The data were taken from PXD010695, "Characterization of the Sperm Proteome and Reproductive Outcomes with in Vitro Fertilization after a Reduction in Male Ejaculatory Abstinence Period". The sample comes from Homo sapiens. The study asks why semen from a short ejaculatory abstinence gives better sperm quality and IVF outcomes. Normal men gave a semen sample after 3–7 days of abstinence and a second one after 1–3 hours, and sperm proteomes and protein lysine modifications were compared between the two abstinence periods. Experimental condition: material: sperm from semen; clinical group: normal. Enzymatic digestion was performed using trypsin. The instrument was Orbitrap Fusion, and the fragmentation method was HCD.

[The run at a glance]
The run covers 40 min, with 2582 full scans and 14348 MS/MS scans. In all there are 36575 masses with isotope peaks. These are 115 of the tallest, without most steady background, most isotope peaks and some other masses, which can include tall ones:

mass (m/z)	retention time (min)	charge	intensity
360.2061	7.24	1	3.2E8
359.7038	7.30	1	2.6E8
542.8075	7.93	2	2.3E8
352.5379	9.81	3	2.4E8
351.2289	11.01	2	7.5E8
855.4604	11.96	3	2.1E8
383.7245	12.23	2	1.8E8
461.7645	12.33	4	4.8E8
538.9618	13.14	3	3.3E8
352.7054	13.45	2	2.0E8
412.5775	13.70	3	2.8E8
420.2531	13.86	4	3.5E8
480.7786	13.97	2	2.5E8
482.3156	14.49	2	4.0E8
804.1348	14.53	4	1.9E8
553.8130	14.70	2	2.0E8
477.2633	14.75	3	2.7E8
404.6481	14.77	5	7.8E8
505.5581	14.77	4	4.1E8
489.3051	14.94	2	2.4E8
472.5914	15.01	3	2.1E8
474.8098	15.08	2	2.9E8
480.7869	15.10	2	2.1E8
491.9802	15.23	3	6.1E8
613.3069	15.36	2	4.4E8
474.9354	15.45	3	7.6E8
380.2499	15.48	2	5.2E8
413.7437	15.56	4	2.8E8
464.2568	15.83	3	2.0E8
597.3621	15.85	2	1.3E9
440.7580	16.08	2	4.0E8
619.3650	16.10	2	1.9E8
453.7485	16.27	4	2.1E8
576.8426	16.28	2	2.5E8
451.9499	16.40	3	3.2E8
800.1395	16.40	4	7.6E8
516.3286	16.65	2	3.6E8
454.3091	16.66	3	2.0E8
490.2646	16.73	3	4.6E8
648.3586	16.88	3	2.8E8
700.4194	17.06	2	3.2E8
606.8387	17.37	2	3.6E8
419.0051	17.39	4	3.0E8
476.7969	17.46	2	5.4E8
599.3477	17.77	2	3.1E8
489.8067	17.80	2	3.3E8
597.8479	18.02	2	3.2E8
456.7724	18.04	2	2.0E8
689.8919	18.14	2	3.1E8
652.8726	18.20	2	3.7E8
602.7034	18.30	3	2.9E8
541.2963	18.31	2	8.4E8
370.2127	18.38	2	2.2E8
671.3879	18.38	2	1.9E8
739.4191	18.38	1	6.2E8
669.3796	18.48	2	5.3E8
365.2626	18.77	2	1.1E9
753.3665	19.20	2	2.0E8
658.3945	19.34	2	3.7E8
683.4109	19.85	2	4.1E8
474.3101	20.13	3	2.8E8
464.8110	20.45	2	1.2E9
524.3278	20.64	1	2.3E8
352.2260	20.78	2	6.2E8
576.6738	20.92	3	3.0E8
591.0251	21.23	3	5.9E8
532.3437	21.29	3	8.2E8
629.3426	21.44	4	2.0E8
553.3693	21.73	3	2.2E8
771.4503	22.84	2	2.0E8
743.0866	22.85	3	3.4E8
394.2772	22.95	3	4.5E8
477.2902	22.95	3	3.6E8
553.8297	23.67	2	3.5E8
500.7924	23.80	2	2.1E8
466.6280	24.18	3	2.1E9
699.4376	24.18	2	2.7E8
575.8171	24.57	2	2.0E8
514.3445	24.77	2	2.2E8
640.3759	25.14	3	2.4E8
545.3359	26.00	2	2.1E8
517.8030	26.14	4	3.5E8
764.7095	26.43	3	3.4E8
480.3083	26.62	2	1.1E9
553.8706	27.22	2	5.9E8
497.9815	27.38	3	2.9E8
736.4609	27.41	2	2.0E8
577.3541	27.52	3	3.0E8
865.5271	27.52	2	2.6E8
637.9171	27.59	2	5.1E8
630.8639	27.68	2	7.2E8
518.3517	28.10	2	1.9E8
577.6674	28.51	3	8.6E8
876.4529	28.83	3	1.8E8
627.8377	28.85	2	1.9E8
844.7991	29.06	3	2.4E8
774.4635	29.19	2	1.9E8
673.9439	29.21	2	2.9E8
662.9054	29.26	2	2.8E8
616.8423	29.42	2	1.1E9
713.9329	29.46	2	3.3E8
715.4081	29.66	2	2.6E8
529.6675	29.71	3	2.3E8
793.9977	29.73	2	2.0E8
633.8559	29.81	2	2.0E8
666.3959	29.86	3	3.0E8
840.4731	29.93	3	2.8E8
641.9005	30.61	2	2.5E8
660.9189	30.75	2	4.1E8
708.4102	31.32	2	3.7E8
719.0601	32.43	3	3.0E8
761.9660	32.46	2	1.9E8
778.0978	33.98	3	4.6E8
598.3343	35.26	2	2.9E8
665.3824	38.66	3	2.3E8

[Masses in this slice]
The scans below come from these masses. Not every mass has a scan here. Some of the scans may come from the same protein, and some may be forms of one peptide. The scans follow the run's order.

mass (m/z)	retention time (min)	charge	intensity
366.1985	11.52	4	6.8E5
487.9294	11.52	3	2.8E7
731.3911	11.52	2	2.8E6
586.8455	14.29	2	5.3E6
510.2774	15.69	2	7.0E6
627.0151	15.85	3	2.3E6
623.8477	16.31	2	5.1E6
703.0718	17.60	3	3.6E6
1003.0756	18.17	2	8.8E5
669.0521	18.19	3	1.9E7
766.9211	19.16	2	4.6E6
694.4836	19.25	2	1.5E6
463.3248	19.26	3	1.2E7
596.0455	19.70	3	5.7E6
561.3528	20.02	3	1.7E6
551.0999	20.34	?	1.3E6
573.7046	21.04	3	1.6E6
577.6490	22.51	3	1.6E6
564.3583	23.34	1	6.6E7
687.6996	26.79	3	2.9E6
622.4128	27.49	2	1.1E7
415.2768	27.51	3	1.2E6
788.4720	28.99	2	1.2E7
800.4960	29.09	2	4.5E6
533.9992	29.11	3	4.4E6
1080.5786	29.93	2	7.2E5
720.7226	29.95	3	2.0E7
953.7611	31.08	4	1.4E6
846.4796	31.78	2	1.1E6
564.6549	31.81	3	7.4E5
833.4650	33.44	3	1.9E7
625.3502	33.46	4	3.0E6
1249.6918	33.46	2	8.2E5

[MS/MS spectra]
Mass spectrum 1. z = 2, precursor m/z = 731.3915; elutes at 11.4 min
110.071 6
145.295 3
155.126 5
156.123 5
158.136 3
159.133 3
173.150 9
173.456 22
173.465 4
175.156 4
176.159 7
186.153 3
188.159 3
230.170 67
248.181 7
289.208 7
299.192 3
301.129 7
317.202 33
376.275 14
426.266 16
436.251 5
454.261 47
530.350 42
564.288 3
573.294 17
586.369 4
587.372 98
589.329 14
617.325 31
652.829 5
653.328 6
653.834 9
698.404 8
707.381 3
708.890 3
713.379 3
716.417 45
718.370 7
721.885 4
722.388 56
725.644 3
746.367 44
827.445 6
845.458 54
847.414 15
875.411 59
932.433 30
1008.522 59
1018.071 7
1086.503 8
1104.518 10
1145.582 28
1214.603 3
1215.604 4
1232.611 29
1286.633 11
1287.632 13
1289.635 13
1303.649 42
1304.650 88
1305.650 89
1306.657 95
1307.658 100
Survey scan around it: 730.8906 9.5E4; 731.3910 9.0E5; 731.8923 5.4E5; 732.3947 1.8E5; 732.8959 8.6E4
Sequence: [+229.1629]-SHYEEGPGK[+229.1629]
P(correct): 99%
Source protein: Cytochrome c oxidase subunit 7C, mitochondrial (COX7C, P15954)
Interpreted peaks: 376.275 (y1) | 530.350 (y3) | 587.372 (y4) | 716.417 (y5) | 845.458 (y6) | 1008.522 (y7) | 1145.582 (y8) | 573.294 (y8^2+) | 317.202 (b1) | 454.261 (b2) | 617.325 (b3) | 746.367 (b4) | 875.411 (b5) | 932.433 (b6) | 1086.503 (b8) | 698.404 (y5-H2O) | 827.445 (y6-H2O) | 564.288 (y8-H2O^2+) | 436.251 (b2-H2O) | 289.208 (a1) | 426.266 (a2) | 589.329 (a3) | 718.370 (a4) | 847.414 (a5) | 722.388 (p-H2O^2+) | 301.129 (internal HY) | 110.071 (imm H) | 230.170 (tag ion)

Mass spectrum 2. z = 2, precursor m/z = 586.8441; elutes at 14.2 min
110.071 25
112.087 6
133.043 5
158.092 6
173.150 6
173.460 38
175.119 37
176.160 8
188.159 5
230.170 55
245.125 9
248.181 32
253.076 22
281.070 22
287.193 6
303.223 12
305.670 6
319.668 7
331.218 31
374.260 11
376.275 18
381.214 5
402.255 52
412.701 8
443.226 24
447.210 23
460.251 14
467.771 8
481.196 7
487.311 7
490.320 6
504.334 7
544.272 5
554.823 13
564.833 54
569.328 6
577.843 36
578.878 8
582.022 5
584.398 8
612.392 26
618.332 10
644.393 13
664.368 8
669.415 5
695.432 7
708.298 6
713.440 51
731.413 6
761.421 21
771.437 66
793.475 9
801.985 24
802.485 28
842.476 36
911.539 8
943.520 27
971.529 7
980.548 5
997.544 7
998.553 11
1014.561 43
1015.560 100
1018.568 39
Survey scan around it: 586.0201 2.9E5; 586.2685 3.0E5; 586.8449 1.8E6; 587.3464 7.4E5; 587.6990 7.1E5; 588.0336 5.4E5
Sequence: [+229.1629]-TAPLTPTSR
P(correct): 99%
Source protein: Sarcoplasmic/endoplasmic reticulum calcium ATPase 3 (ATP2A3, Q93084)
Interpreted peaks: 175.119 (y1) | 460.251 (y4) | 771.437 (y7) | 842.476 (y8) | 331.218 (b1) | 402.255 (b2) | 612.392 (b4) | 713.440 (b5) | 911.539 (b7) | 158.092 (y1-NH3) | 245.125 (y2-NH3) | 443.226 (y4-NH3) | 544.272 (y5-NH3) | 695.432 (b5-H2O) | 303.223 (a1) | 374.260 (a2) | 584.398 (a4) | 577.843 (p-H2O^2+) | 112.087 (imm R-NH3) | 230.170 (tag ion)

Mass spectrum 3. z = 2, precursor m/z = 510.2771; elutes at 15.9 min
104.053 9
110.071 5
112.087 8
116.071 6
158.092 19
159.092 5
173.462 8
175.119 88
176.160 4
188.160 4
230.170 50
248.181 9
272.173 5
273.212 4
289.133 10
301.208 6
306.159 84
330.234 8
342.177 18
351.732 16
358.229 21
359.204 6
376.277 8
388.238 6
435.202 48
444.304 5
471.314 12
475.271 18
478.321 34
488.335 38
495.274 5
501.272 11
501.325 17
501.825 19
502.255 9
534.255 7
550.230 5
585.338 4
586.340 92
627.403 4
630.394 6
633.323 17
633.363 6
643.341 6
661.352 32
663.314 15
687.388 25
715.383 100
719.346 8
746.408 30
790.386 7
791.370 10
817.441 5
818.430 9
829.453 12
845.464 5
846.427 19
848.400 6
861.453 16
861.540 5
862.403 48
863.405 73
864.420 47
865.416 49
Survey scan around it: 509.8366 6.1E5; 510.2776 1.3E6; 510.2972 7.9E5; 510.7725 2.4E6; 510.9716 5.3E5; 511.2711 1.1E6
Sequence: [+229.1629]-ASSWPSR
P(correct): 95%
Source protein: Ciliary microtubule inner protein 4 (CIMIP4, O43247)
Interpreted peaks: 175.119 (y1) | 359.204 (y3) | 719.346 (y6) | 301.208 (b1) | 388.238 (b2) | 475.271 (b3) | 661.352 (b4) | 158.092 (y1-NH3) | 342.177 (y3-NH3) | 643.341 (b4-H2O) | 273.212 (a1) | 501.272 (p-H2O^2+) | 112.087 (imm R-NH3) | 159.092 (imm W) | 230.170 (tag ion)
Likely also present: [+229.1629]-C[+57.0215]GSVLVR, 2+, precursor 510.30. Ions: 534.255 (b3) | 630.394 (y6) | 633.323 (b4) | 746.408 (b5)

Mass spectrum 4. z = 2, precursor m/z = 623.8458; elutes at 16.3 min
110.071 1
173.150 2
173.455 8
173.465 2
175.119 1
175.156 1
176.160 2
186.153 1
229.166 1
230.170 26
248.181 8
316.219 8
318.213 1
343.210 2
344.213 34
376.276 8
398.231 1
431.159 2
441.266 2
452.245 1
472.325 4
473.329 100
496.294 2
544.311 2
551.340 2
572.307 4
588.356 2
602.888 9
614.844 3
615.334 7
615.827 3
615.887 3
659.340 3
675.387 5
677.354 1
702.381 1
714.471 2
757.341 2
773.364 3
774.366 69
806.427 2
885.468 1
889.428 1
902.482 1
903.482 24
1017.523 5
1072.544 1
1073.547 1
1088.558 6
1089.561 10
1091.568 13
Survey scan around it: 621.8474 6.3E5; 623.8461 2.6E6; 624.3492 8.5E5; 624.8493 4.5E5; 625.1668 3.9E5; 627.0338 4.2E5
Sequence: [+229.1629]-NPMSDPK[+229.1629]
P(correct): 99%
Source protein: Nuclear pore complex protein Nup98-Nup96 (NUP98, P52948)
Interpreted peaks: 376.276 (y1) | 473.329 (y2) | 588.356 (y3) | 675.387 (y4) | 806.427 (y5) | 903.482 (y6) | 452.245 (y6^2+) | 344.213 (b1) | 441.266 (b2) | 572.307 (b3) | 659.340 (b4) | 774.366 (b5) | 885.468 (y6-H2O) | 757.341 (b5-NH3) | 316.219 (a1) | 544.311 (a3) | 614.844 (p-H2O^2+) | 615.334 (p-NH3^2+) | 431.159 (internal PMSD) | 230.170 (tag ion)

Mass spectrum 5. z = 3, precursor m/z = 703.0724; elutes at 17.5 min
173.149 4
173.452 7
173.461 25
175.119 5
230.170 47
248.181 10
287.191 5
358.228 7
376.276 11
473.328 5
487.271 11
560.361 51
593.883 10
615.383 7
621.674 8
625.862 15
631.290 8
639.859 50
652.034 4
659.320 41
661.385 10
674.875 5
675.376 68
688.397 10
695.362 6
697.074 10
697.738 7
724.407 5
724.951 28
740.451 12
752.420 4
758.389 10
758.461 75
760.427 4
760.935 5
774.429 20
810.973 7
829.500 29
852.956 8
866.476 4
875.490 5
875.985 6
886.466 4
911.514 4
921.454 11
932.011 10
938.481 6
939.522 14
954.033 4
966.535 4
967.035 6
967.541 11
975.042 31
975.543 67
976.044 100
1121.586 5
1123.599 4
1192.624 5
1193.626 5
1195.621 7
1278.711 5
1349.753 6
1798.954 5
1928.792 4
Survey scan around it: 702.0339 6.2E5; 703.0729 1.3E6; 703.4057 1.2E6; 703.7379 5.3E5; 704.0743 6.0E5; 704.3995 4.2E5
Sequence: [+229.1629]-GAEGDVYK[+229.1629]APTPSK[+229.1629]
P(correct): 99%
Source protein: Doublecortin domain-containing protein 2C (DCDC2C, A8MYV0)
Interpreted peaks: 376.276 (y1) | 560.361 (y3) | 758.461 (y5) | 829.500 (y6) | 593.883 (y7^2+) | 724.951 (y9^2+) | 810.973 (y11^2+) | 875.490 (y12^2+) | 287.191 (b1) | 358.228 (b2) | 487.271 (b3) | 659.320 (b5) | 758.389 (b6) | 921.454 (b7) | 1278.711 (b8) | 639.859 (b8^2+) | 1349.753 (b9) | 675.376 (b9^2+) | 774.429 (b11^2+) | 866.476 (b13^2+) | 740.451 (y5-H2O) | 697.074 (p-H2O^3+) | 230.170 (tag ion) | 875.985 (y12^2+ M+1)

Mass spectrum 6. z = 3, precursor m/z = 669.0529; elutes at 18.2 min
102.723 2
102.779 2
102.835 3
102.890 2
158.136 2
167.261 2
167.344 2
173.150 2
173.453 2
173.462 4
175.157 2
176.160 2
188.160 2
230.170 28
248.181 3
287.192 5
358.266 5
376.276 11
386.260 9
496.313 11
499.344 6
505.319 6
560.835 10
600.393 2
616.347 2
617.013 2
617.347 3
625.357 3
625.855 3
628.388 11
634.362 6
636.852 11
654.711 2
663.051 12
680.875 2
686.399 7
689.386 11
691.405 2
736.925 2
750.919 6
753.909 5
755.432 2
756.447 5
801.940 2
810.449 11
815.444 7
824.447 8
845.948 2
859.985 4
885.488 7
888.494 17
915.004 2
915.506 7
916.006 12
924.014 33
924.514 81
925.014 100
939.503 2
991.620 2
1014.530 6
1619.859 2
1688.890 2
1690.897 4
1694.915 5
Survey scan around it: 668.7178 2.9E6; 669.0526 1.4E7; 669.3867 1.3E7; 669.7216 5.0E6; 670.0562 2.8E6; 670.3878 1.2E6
Sequence: [+229.1629]-GVLEQEEK[+229.1629]EEK[+229.1629]
P(correct): 99%
Source protein: Calmegin (CLGN, O14967)
Interpreted peaks: 376.276 (y1) | 505.319 (y2) | 634.362 (y3) | 991.620 (y4) | 496.313 (y4^2+) | 560.835 (y5^2+) | 625.357 (y6^2+) | 689.386 (y7^2+) | 753.909 (y8^2+) | 810.449 (y9^2+) | 859.985 (y10^2+) | 287.192 (b1) | 386.260 (b2) | 499.344 (b3) | 628.388 (b4) | 756.447 (b5) | 885.488 (b6) | 1014.530 (b7) | 686.399 (b8^2+) | 750.919 (b9^2+) | 815.444 (b10^2+) | 616.347 (y3-H2O) | 680.875 (y7-NH3^2+) | 801.940 (y9-NH3^2+) | 358.266 (a2) | 600.393 (a4) | 663.051 (p-H2O^3+) | 230.170 (tag ion) | 625.855 (y6^2+ M+1)

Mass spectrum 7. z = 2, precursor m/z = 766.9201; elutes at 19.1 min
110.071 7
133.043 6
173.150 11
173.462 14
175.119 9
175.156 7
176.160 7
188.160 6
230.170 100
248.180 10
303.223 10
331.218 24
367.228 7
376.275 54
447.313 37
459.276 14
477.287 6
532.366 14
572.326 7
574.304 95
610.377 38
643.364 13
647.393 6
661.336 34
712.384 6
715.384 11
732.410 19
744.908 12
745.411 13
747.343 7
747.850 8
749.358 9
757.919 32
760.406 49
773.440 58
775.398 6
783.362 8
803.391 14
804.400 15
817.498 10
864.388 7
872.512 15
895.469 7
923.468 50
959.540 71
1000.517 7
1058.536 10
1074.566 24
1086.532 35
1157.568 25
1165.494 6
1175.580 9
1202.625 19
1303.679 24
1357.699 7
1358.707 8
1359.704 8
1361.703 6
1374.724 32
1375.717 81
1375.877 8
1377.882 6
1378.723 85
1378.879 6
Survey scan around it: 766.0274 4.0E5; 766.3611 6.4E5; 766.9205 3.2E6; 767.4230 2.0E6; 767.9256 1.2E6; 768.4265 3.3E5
Sequence: [+229.1629]-TQDSVYYAK[+229.1629]
P(correct): 99%
Source protein: Doublecortin domain-containing protein 2C (DCDC2C, A8MYV0)
Interpreted peaks: 376.275 (y1) | 447.313 (y2) | 610.377 (y3) | 773.440 (y4) | 872.512 (y5) | 959.540 (y6) | 1074.566 (y7) | 1202.625 (y8) | 331.218 (b1) | 459.276 (b2) | 574.304 (b3) | 661.336 (b4) | 760.406 (b5) | 923.468 (b6) | 1086.532 (b7) | 1157.568 (b8) | 303.223 (a1) | 732.410 (a5) | 895.469 (a6) | 1058.536 (a7) | 757.919 (p-H2O^2+) | 230.170 (tag ion)

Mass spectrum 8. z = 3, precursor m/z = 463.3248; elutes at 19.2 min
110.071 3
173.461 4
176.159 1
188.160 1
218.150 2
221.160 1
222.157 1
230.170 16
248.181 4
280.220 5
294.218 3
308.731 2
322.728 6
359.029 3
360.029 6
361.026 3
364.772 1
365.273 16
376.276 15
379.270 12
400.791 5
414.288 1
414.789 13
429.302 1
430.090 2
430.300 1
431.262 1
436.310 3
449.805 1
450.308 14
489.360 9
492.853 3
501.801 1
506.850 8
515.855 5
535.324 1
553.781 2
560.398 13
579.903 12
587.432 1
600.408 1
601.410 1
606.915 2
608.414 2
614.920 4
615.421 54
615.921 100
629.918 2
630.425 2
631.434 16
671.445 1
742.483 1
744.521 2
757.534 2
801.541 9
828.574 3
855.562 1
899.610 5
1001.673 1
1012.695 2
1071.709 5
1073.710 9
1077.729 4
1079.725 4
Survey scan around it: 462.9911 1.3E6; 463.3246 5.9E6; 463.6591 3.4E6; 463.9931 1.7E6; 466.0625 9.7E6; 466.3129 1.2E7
Sequence: [+229.1629]-K[+229.1629]GLAAIK[+229.1629]
P(correct): 99%
Source protein: Trifunctional purine biosynthetic protein adenosine-3 (GART, P22102)
Interpreted peaks: 376.276 (y1) | 489.360 (y2) | 560.398 (y3) | 631.434 (y4) | 744.521 (y5) | 801.541 (y6) | 587.432 (b1) | 294.218 (b1^2+) | 322.728 (b2^2+) | 757.534 (b3) | 379.270 (b3^2+) | 828.574 (b4) | 414.789 (b4^2+) | 899.610 (b5) | 450.308 (b5^2+) | 1012.695 (b6) | 506.850 (b6^2+) | 230.170 (tag ion)

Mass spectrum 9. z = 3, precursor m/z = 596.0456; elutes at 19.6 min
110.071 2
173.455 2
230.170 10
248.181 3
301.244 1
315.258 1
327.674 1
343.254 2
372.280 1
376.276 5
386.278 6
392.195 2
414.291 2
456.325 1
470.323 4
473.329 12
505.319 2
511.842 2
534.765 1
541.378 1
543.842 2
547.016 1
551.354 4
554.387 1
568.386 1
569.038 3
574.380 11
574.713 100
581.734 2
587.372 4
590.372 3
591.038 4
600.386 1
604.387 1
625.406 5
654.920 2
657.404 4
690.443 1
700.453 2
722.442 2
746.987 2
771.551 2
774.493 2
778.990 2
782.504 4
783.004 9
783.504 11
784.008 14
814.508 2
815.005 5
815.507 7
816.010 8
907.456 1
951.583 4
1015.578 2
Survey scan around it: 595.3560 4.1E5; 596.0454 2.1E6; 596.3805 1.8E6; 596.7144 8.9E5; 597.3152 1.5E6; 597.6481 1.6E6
Sequence: [+229.1629]-LAK[+229.1629]PAM[+15.9949]LNPK[+229.1629]
P(correct): 99%
Source protein: Probable inactive serine protease 37 (PRSS37, A4D1T9)
Interpreted peaks: 376.276 (y1) | 473.329 (y2) | 587.372 (y3) | 700.453 (y4) | 1015.578 (y7) | 722.442 (y9^2+) | 343.254 (b1) | 414.291 (b2) | 771.551 (b3) | 386.278 (b3^2+) | 470.323 (b5^2+) | 543.842 (b6^2+) | 600.386 (b7^2+) | 657.404 (b8^2+) | 951.583 (y7-CH4SO) | 690.443 (y9-CH4SO^2+) | 315.258 (a1) | 574.713 (p-CH4SO^3+) | 590.372 (p-NH3^3+) | 230.170 (tag ion)

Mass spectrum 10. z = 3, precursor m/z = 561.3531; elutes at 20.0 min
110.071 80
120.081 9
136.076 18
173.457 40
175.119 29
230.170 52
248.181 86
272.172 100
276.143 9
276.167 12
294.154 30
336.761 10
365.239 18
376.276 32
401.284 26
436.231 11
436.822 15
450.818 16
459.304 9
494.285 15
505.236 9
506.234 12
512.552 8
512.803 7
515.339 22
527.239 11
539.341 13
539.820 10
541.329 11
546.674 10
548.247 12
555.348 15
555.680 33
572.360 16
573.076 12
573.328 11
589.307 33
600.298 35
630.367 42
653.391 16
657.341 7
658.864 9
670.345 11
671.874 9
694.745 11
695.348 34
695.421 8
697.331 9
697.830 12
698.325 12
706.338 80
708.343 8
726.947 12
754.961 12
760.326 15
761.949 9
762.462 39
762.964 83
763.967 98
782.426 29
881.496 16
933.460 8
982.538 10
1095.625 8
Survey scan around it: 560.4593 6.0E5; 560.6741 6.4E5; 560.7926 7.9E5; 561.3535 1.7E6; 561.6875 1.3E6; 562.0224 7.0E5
Sequence: [+229.1629]-K[+229.1629]LTVENYK[+229.1629]
P(correct): 99%
Source protein: Cilia- and flagella-associated protein 54 (CFAP54, Q96N23)
Interpreted peaks: 376.276 (y1) | 539.341 (y2) | 782.426 (y4) | 881.496 (y5) | 982.538 (y6) | 1095.625 (y7) | 401.284 (b3^2+) | 450.818 (b4^2+) | 515.339 (b5^2+) | 572.360 (b6^2+) | 555.348 (p-H2O^3+) | 555.680 (p-NH3^3+) | 136.076 (imm Y) | 230.170 (tag ion)

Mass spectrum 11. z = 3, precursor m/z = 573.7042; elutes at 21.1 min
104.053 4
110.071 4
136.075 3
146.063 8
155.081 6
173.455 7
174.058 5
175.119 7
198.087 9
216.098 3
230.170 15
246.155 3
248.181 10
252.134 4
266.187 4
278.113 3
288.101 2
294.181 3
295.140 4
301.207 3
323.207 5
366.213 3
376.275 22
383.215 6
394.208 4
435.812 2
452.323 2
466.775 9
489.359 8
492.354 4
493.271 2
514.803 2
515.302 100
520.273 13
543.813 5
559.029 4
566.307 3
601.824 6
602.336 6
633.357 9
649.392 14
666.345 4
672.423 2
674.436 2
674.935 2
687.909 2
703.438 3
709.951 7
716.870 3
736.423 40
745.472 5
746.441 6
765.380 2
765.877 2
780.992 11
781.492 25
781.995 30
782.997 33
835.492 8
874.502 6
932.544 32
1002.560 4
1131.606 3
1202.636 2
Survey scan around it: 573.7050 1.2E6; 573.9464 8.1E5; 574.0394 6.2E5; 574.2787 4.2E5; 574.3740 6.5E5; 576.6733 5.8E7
Sequence: [+229.1629]-AATELTGLK[+229.1629]K[+229.1629]
P(correct): 90%
Source protein: DDB1- and CUL4-associated factor 8-like protein 2 (DCAF8L2, P0C7V8)
Interpreted peaks: 376.275 (y1) | 452.323 (y4^2+) | 674.436 (y8^2+) | 709.951 (y9^2+) | 301.207 (b1) | 602.336 (b4) | 672.423 (b9^2+) | 230.170 (tag ion) | 674.935 (y8^2+ M+1)

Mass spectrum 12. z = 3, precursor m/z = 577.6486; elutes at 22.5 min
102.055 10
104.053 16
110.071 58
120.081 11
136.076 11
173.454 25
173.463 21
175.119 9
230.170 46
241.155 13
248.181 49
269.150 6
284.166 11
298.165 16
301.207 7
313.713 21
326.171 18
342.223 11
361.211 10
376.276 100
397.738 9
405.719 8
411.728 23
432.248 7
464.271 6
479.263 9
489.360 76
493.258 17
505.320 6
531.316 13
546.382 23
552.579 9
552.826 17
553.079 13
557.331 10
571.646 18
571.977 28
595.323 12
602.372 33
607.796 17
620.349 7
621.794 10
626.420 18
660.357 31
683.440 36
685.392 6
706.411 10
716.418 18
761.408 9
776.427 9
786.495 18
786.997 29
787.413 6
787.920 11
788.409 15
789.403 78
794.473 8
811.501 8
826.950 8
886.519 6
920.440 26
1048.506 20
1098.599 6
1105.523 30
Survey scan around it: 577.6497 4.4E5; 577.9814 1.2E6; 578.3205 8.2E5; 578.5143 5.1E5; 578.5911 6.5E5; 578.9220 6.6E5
Sequence: [+229.1629]-AMVEEMQGHLK[+229.1629]
P(correct): 99%
Source protein: Transducin beta-like protein 2 (TBL2, Q9Y4P3)
Interpreted peaks: 376.276 (y1) | 489.360 (y2) | 626.420 (y3) | 313.713 (y3^2+) | 683.440 (y4) | 342.223 (y4^2+) | 811.501 (y5) | 301.207 (b1) | 432.248 (b2) | 531.316 (b3) | 660.357 (b4) | 789.403 (b5) | 920.440 (b6) | 1048.506 (b7) | 1105.523 (b8) | 621.794 (b9^2+) | 794.473 (y5-NH3) | 397.738 (y5-NH3^2+) | 761.408 (a5) | 571.646 (p-H2O^3+) | 571.977 (p-NH3^3+) | 102.055 (imm E) | 104.053 (imm M) | 110.071 (imm H) | 230.170 (tag ion)

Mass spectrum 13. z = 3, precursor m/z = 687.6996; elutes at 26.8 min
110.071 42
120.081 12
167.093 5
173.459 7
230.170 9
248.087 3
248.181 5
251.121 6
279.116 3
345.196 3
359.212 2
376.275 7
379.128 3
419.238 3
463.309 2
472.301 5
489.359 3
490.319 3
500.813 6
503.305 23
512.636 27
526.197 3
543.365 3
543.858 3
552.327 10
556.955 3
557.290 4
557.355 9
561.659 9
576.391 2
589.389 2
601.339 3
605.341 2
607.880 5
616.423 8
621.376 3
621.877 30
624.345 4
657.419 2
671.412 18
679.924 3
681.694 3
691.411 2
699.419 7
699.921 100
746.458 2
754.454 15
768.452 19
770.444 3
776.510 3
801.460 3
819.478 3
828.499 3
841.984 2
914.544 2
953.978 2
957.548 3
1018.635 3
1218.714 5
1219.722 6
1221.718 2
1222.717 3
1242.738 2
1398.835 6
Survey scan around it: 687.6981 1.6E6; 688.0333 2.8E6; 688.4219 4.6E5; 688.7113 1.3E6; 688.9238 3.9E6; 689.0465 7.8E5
Sequence: [+229.1629]-DK[+229.1629]LQGIEVGHFMGGD
P(correct): 99%
Source protein: Probable inactive serine protease 37 (PRSS37, A4D1T9)
Interpreted peaks: 248.087 (y3) | 379.128 (y4) | 526.197 (y5) | 345.196 (b1) | 472.301 (b4^2+) | 500.813 (b5^2+) | 557.355 (b6^2+) | 1242.738 (b7) | 621.877 (b7^2+) | 671.412 (b8^2+) | 1398.835 (b9) | 699.921 (b9^2+) | 768.452 (b10^2+) | 841.984 (b11^2+) | 691.411 (b9-NH3^2+) | 681.694 (p-H2O^3+) | 251.121 (internal FM-CO) | 279.116 (internal FM) | 110.071 (imm H) | 120.081 (imm F) | 230.170 (tag ion)

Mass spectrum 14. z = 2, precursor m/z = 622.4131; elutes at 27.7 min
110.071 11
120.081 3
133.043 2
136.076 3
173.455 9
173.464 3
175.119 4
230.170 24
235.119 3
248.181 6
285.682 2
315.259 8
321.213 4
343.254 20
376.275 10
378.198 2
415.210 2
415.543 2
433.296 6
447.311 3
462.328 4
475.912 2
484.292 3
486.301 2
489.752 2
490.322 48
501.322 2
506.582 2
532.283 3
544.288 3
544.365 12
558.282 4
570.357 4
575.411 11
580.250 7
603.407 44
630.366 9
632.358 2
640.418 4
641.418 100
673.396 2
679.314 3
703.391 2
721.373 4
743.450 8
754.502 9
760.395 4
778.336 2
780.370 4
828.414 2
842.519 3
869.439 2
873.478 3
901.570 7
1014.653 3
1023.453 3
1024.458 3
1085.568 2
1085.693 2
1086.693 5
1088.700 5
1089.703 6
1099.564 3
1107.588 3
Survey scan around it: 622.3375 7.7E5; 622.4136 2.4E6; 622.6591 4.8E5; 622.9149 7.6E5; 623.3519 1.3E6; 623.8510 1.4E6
Sequence: [+229.1629]-LFIPPAK[+229.1629]
P(correct): 99%
Source protein: Doublecortin domain-containing protein 2C (DCDC2C, A8MYV0)
Interpreted peaks: 376.275 (y1) | 447.311 (y2) | 544.365 (y3) | 641.418 (y4) | 321.213 (y4^2+) | 754.502 (y5) | 901.570 (y6) | 343.254 (b1) | 490.322 (b2) | 603.407 (b3) | 315.259 (a1) | 462.328 (a2) | 575.411 (a3) | 120.081 (imm F) | 230.170 (tag ion)
Likely also present: [+229.1629]-IASELVNETVSAC[+57.0215]SR, 3+, precursor 622.32. Ions: 175.119 (y1) | 501.322 (b3) | 580.250 (y5) | 630.366 (b4) | 679.314 (y6) | 743.450 (b5) | 780.370 (y7) | 842.519 (b6) | 1023.453 (y9)

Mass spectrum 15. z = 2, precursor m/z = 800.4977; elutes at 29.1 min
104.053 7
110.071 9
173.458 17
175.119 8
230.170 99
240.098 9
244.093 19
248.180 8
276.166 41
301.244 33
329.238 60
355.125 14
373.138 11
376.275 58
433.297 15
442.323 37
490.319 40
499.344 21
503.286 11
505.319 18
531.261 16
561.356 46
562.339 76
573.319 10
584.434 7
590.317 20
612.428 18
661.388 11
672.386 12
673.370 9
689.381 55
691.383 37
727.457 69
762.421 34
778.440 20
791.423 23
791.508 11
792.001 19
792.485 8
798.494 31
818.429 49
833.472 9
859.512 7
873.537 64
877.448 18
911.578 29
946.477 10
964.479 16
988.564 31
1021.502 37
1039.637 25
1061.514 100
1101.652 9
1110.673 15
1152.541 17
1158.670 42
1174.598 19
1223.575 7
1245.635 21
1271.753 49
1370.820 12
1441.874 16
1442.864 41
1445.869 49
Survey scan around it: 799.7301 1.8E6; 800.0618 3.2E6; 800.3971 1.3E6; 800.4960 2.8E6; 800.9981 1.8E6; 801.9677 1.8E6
Sequence: [+229.1629]-VLGLDALQAGGK[+229.1629]
P(correct): 99%
Source protein: Doublecortin domain-containing protein 2C (DCDC2C, A8MYV0)
Interpreted peaks: 376.275 (y1) | 433.297 (y2) | 490.319 (y3) | 561.356 (y4) | 873.537 (y7) | 988.564 (y8) | 1101.652 (y9) | 1158.670 (y10) | 1271.753 (y11) | 329.238 (b1) | 442.323 (b2) | 499.344 (b3) | 612.428 (b4) | 727.457 (b5) | 798.494 (b6) | 911.578 (b7) | 1039.637 (b8) | 1110.673 (b9) | 672.386 (y5-NH3) | 301.244 (a1) | 584.434 (a4) | 230.170 (tag ion)

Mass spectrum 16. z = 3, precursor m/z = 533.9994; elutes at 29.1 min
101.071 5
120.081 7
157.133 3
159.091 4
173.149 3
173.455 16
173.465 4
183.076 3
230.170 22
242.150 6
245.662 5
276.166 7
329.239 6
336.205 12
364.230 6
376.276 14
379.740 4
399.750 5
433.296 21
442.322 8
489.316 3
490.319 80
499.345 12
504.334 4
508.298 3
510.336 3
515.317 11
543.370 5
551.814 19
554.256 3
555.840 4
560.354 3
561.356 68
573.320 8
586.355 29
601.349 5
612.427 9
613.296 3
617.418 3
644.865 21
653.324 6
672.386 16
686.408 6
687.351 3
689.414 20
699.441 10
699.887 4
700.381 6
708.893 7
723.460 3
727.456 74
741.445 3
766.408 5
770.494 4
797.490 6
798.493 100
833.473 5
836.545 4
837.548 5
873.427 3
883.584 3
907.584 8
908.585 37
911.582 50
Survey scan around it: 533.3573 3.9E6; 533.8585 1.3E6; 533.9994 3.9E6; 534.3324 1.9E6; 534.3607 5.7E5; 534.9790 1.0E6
The same neutral mass as scan 15, in a different charge state and at about the same time. Recurring here: that scan's b4, b5, b6, b7, y1, y2, y3 and y4.
Sequence: [+229.1629]-VLGLDALQAGGK[+229.1629]
P(correct): 99%
Source protein: Doublecortin domain-containing protein 2C (DCDC2C, A8MYV0)
Interpreted peaks: 376.276 (y1) | 433.296 (y2) | 490.319 (y3) | 245.662 (y3^2+) | 561.356 (y4) | 689.414 (y5) | 329.239 (b1) | 442.322 (b2) | 499.345 (b3) | 612.427 (b4) | 727.456 (b5) | 798.493 (b6) | 911.582 (b7) | 672.386 (y5-NH3) | 770.494 (a6) | 883.584 (a7) | 242.150 (internal LQ) | 101.071 (imm Q) | 230.170 (tag ion)

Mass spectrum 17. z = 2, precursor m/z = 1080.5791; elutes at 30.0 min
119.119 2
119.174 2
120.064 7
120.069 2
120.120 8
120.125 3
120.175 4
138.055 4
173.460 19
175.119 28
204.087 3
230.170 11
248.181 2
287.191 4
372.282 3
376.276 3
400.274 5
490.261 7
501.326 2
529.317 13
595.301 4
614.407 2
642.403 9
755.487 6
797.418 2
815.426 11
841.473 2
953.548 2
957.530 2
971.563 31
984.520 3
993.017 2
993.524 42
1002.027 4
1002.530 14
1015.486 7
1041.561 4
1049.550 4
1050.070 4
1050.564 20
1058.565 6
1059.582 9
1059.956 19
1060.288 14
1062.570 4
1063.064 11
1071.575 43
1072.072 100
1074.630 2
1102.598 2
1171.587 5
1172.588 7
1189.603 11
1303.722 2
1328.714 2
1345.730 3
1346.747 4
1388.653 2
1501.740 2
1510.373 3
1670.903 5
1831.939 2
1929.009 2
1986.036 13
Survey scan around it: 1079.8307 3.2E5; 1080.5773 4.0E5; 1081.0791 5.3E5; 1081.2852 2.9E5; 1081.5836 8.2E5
Sequence: [+229.1629]-GIEILTDMSRPVELSDR
P(correct): 99%
Source protein: T-complex protein 1 subunit delta (CCT4, P50991)
Interpreted peaks: 175.119 (y1) | 490.261 (y4) | 815.426 (y7) | 1058.565 (y9) | 1189.603 (y10) | 595.301 (y10^2+) | 287.191 (b1) | 400.274 (b2) | 529.317 (b3) | 642.403 (b4) | 755.487 (b5) | 971.563 (b7) | 1102.598 (b8) | 1345.730 (b10) | 1670.903 (b13) | 1986.036 (b16) | 993.524 (b16^2+) | 797.418 (y7-H2O) | 1171.587 (y10-H2O) | 1388.653 (y12-NH3) | 1501.740 (y13-NH3) | 953.548 (b7-H2O) | 1328.714 (b10-NH3) | 984.520 (b16-H2O^2+) | 372.282 (a2) | 501.326 (a3) | 614.407 (a4) | 1071.575 (p-H2O^2+) | 1072.072 (p-NH3^2+) | 230.170 (tag ion) | 1172.588 (y10-H2O M+1)

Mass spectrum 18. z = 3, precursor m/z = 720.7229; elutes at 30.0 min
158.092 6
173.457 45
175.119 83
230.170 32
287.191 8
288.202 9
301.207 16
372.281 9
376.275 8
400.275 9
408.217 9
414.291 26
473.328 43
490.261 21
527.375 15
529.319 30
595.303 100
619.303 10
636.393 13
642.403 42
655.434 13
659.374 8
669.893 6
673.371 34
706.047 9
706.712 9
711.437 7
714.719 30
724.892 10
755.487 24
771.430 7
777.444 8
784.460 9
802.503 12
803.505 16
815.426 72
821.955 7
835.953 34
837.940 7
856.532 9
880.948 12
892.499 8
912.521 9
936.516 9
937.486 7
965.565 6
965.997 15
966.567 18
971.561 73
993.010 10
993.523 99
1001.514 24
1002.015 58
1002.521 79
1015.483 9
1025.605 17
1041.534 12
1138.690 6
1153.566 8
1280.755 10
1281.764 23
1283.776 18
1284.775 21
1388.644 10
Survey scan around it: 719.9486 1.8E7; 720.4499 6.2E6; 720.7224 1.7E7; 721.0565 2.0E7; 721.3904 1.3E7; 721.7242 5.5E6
The same neutral mass as scan 17, at another charge and at about the same time. Recurring here: that scan's b4, b5, b7, b16^2+, y1, y4, y7 and y10^2+.
Sequence: [+229.1629]-GIEILTDMSRPVELSDR
P(correct): 99%
Source protein: T-complex protein 1 subunit delta (CCT4, P50991)
Interpreted peaks: 175.119 (y1) | 490.261 (y4) | 619.303 (y5) | 815.426 (y7) | 408.217 (y7^2+) | 595.303 (y10^2+) | 880.948 (y15^2+) | 937.486 (y16^2+) | 287.191 (b1) | 400.275 (b2) | 529.319 (b3) | 642.403 (b4) | 755.487 (b5) | 856.532 (b6) | 971.561 (b7) | 673.371 (b10^2+) | 771.430 (b12^2+) | 835.953 (b13^2+) | 892.499 (b14^2+) | 993.523 (b16^2+) | 158.092 (y1-NH3) | 1041.534 (y9-NH3) | 1388.644 (y12-NH3) | 372.281 (a2) | 714.719 (p-H2O^3+) | 230.170 (tag ion)
Likely also present: [+229.1629]-AILQFYPK[+229.1629], 2+, precursor 719.45. Ions: 376.275 (y1) | 414.291 (b2) | 473.328 (y2) | 527.375 (b3) | 636.393 (y3) | 655.434 (b4) | 802.503 (b5) | 965.565 (b6)

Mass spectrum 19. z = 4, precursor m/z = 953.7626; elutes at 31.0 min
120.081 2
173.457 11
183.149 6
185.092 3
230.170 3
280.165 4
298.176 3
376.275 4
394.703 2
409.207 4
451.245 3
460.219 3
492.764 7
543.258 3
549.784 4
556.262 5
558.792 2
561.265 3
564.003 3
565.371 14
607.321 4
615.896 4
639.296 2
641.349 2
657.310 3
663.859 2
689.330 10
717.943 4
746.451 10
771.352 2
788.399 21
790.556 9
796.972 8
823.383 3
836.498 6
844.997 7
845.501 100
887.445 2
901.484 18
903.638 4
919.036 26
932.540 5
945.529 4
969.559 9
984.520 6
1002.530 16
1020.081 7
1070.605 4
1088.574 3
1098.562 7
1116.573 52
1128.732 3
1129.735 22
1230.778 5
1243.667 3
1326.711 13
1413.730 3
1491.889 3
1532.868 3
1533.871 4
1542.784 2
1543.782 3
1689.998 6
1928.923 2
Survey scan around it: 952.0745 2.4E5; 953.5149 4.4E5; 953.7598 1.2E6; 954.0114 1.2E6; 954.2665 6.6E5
Sequence: unknown

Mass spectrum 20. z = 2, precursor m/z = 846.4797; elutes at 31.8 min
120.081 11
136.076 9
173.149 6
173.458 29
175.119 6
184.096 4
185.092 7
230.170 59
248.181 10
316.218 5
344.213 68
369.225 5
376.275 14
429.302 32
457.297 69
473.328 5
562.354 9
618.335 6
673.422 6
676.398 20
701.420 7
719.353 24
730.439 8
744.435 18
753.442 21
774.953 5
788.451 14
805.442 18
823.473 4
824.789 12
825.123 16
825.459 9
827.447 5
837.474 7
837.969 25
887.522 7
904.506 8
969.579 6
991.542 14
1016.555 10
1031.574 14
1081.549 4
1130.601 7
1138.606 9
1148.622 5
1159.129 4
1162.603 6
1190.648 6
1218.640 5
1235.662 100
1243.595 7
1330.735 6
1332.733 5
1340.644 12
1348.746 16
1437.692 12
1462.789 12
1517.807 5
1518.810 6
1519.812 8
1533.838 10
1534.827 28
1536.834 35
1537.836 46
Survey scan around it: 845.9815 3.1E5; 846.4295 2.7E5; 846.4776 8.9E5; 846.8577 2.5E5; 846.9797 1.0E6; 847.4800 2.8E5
Sequence: [+229.1629]-NLPFSVENK[+229.1629]W
P(correct): 99%
Source protein: Cytochrome c oxidase subunit 7C, mitochondrial (COX7C, P15954)
Interpreted peaks: 562.354 (y2) | 676.398 (y3) | 805.442 (y4) | 904.506 (y5) | 991.542 (y6) | 1138.606 (y7) | 1235.662 (y8) | 618.335 (y8^2+) | 1348.746 (y9) | 344.213 (b1) | 457.297 (b2) | 701.420 (b4) | 788.451 (b5) | 887.522 (b6) | 1016.555 (b7) | 1130.601 (b8) | 744.435 (b9^2+) | 1218.640 (y8-NH3) | 1330.735 (y9-H2O) | 316.218 (a1) | 429.302 (a2) | 673.422 (a4) | 837.474 (p-H2O^2+) | 837.969 (p-NH3^2+) | 120.081 (imm F) | 230.170 (tag ion)

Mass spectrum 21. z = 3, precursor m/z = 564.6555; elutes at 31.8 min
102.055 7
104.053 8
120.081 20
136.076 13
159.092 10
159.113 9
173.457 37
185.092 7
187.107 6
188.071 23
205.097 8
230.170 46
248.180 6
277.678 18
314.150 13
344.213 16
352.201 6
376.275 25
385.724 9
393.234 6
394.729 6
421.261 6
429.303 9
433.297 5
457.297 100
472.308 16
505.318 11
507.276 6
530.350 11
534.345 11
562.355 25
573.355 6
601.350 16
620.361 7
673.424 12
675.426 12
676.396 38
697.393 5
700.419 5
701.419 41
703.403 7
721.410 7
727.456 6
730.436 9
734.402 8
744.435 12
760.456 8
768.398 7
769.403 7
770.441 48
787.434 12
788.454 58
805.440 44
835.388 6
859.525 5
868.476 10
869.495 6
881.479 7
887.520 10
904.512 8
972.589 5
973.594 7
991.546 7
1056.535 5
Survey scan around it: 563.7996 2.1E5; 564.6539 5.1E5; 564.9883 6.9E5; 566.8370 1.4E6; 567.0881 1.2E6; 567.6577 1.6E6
Same neutral mass as scan 20, in a different charge state and at about the same time. Recurring here: scan 20's b5, b6, b9^2+, y2, y3, y4, y5 and y6.
Sequence: [+229.1629]-NLPFSVENK[+229.1629]W
P(correct): 99%
Source protein: Cytochrome c oxidase subunit 7C, mitochondrial (COX7C, P15954)
Interpreted peaks: 205.097 (y1) | 562.355 (y2) | 676.396 (y3) | 805.440 (y4) | 904.512 (y5) | 991.546 (y6) | 344.213 (b1) | 457.297 (b2) | 701.419 (b4) | 788.454 (b5) | 887.520 (b6) | 744.435 (b9^2+) | 787.434 (y4-H2O) | 770.441 (b5-H2O) | 429.303 (a2) | 673.424 (a4) | 760.456 (a5) | 859.525 (a6) | 159.113 (internal SV-CO) | 187.107 (internal SV) | 472.308 (internal NK[+229.1629]) | 601.350 (internal ENK[+229.1629]) | 700.419 (internal VENK[+229.1629]) | 102.055 (imm E) | 120.081 (imm F) | 159.092 (imm W) | 230.170 (tag ion)

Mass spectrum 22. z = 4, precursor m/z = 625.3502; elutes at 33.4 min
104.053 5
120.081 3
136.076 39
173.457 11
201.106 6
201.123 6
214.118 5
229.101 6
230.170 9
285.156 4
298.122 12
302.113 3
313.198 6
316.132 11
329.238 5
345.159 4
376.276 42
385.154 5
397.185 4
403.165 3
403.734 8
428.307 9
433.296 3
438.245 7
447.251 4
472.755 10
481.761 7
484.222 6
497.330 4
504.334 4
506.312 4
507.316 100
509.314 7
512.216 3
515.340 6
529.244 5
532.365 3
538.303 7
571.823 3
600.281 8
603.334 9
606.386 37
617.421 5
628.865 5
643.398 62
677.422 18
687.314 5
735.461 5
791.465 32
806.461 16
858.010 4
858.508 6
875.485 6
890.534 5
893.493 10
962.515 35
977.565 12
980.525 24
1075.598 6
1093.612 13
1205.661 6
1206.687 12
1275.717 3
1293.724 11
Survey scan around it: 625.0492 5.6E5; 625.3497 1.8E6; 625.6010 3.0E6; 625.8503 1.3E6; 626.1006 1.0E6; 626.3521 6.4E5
Sequence: [+229.1629]-VVSQYSSLLSPMSVNAVMK[+229.1629]
P(correct): 99%
Source protein: T-complex protein 1 subunit delta (CCT4, P50991)
Interpreted peaks: 376.276 (y1) | 507.316 (y2) | 606.386 (y3) | 677.422 (y4) | 791.465 (y5) | 890.534 (y6) | 977.565 (y7) | 1205.661 (y9) | 603.334 (y9^2+) | 329.238 (b1) | 428.307 (b2) | 515.340 (b3) | 643.398 (b4) | 806.461 (b5) | 893.493 (b6) | 980.525 (b7) | 1093.612 (b8) | 1206.687 (b9) | 1293.724 (b10) | 497.330 (b3-H2O) | 875.485 (b6-H2O) | 962.515 (b7-H2O) | 1075.598 (b8-H2O) | 1275.717 (b10-H2O) | 201.106 (internal PM-CO) | 201.123 (internal SL) | 214.118 (internal VN) | 229.101 (internal PM) | 285.156 (internal VNA) | 298.122 (internal SPM-H2O) | 316.132 (internal SPM) | 403.165 (internal SPMS) | 529.244 (internal PMSVN) | 600.281 (internal PMSVNA) | 104.053 (imm M) | 136.076 (imm Y) | 230.170 (tag ion)

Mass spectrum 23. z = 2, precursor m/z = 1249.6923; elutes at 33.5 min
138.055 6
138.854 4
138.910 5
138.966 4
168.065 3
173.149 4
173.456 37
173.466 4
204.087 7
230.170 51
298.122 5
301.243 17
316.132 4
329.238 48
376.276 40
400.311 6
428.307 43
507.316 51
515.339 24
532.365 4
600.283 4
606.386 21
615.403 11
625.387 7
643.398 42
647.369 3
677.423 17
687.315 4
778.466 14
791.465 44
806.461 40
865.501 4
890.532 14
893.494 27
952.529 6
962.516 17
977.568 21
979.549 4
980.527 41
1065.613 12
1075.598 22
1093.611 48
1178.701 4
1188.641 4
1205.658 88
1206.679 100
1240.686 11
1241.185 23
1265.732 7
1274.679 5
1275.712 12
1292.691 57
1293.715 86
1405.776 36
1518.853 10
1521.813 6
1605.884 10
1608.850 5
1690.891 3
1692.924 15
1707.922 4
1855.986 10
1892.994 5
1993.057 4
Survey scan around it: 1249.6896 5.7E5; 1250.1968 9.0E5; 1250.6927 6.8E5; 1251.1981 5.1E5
Same neutral mass as scan 22, at another charge and at about the same time. Recurring here: scan 22's y1, y2, y3, y4, y5, y6, y7 and y9.
Sequence: [+229.1629]-VVSQYSSLLSPMSVNAVMK[+229.1629]
P(correct): 99%
Source protein: T-complex protein 1 subunit delta (CCT4, P50991)
Interpreted peaks: 376.276 (y1) | 507.316 (y2) | 606.386 (y3) | 677.423 (y4) | 791.465 (y5) | 890.532 (y6) | 977.568 (y7) | 1205.658 (y9) | 1292.691 (y10) | 1405.776 (y11) | 1518.853 (y12) | 1605.884 (y13) | 1692.924 (y14) | 1855.986 (y15) | 329.238 (b1) | 428.307 (b2) | 515.339 (b3) | 643.398 (b4) | 806.461 (b5) | 893.494 (b6) | 980.527 (b7) | 1093.611 (b8) | 1293.715 (b10) | 1521.813 (b12) | 1608.850 (b13) | 1707.922 (b14) | 1892.994 (b16) | 1188.641 (y9-NH3) | 1274.679 (y10-H2O) | 625.387 (b4-H2O) | 962.516 (b7-H2O) | 1075.598 (b8-H2O) | 1275.712 (b10-H2O) | 1690.891 (b14-NH3) | 301.243 (a1) | 400.311 (a2) | 615.403 (a4) | 778.466 (a5) | 865.501 (a6) | 952.529 (a7) | 1065.613 (a8) | 1265.732 (a10) | 1240.686 (p-H2O^2+) | 1241.185 (p-NH3^2+) | 298.122 (internal SPM-H2O) | 316.132 (internal SPM) | 600.283 (internal PMSVNA) | 230.170 (tag ion)

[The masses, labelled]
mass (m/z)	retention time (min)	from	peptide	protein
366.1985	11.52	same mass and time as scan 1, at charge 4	[+229.1629]-SHYEEGPGK[+229.1629]	COX7C
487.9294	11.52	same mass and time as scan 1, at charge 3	[+229.1629]-SHYEEGPGK[+229.1629]	COX7C
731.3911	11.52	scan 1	[+229.1629]-SHYEEGPGK[+229.1629]	COX7C
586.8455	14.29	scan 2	[+229.1629]-TAPLTPTSR	ATP2A3
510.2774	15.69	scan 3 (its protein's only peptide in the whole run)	[+229.1629]-ASSWPSR	CIMIP4 (rests on one peptide)
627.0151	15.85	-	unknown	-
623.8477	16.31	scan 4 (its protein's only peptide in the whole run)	[+229.1629]-NPMSDPK[+229.1629]	NUP98 (rests on one peptide)
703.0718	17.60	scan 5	[+229.1629]-GAEGDVYK[+229.1629]APTPSK[+229.1629]	DCDC2C
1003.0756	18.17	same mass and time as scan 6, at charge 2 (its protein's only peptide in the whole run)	[+229.1629]-GVLEQEEK[+229.1629]EEK[+229.1629]	CLGN (rests on one peptide)
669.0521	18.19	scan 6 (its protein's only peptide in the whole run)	[+229.1629]-GVLEQEEK[+229.1629]EEK[+229.1629]	CLGN (rests on one peptide)
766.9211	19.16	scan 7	[+229.1629]-TQDSVYYAK[+229.1629]	DCDC2C
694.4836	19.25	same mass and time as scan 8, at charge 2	[+229.1629]-K[+229.1629]GLAAIK[+229.1629]	GART
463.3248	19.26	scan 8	[+229.1629]-K[+229.1629]GLAAIK[+229.1629]	GART
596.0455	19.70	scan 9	[+229.1629]-LAK[+229.1629]PAM[+15.9949]LNPK[+229.1629]	PRSS37
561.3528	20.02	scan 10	[+229.1629]-K[+229.1629]LTVENYK[+229.1629]	CFAP54
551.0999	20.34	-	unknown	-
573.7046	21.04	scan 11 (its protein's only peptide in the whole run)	[+229.1629]-AATELTGLK[+229.1629]K[+229.1629]	DCAF8L2 (rests on one peptide)
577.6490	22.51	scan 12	[+229.1629]-AMVEEMQGHLK[+229.1629]	TBL2
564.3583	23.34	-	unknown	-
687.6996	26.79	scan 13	[+229.1629]-DK[+229.1629]LQGIEVGHFMGGD	PRSS37
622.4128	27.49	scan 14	[+229.1629]-LFIPPAK[+229.1629]	DCDC2C
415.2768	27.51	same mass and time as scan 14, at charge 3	[+229.1629]-LFIPPAK[+229.1629]	DCDC2C
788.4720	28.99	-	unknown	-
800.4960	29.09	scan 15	[+229.1629]-VLGLDALQAGGK[+229.1629]	DCDC2C
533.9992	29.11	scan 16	[+229.1629]-VLGLDALQAGGK[+229.1629]	DCDC2C
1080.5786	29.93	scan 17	[+229.1629]-GIEILTDMSRPVELSDR	CCT4
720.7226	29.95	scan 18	[+229.1629]-GIEILTDMSRPVELSDR	CCT4
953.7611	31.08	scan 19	unknown	-
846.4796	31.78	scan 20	[+229.1629]-NLPFSVENK[+229.1629]W	COX7C
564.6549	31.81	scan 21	[+229.1629]-NLPFSVENK[+229.1629]W	COX7C
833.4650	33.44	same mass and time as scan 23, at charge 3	[+229.1629]-VVSQYSSLLSPMSVNAVMK[+229.1629]	CCT4
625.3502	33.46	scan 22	[+229.1629]-VVSQYSSLLSPMSVNAVMK[+229.1629]	CCT4
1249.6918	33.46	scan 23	[+229.1629]-VVSQYSSLLSPMSVNAVMK[+229.1629]	CCT4

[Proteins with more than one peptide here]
- Scans 1, 20 and 21: 2 peptides of Cytochrome c oxidase subunit 7C, mitochondrial (COX7C, P15954). These scans cover residues 17-35 of its 63 residues.
- Scans 5, 7, 14, 15 and 16: 4 peptides of Doublecortin domain-containing protein 2C (DCDC2C, A8MYV0). These scans cover residues 72-83, 146-152, 260-268 and 283-296 of its 364 residues.
- Scans 9 and 13: 2 peptides of Probable inactive serine protease 37 (PRSS37, A4D1T9). These scans cover residues 105-114 and 200-214 of its 235 residues.
- Scans 17, 18, 22 and 23: 2 peptides of T-complex protein 1 subunit delta (CCT4, P50991). These scans cover residues 144-160 and 175-193 of its 539 residues.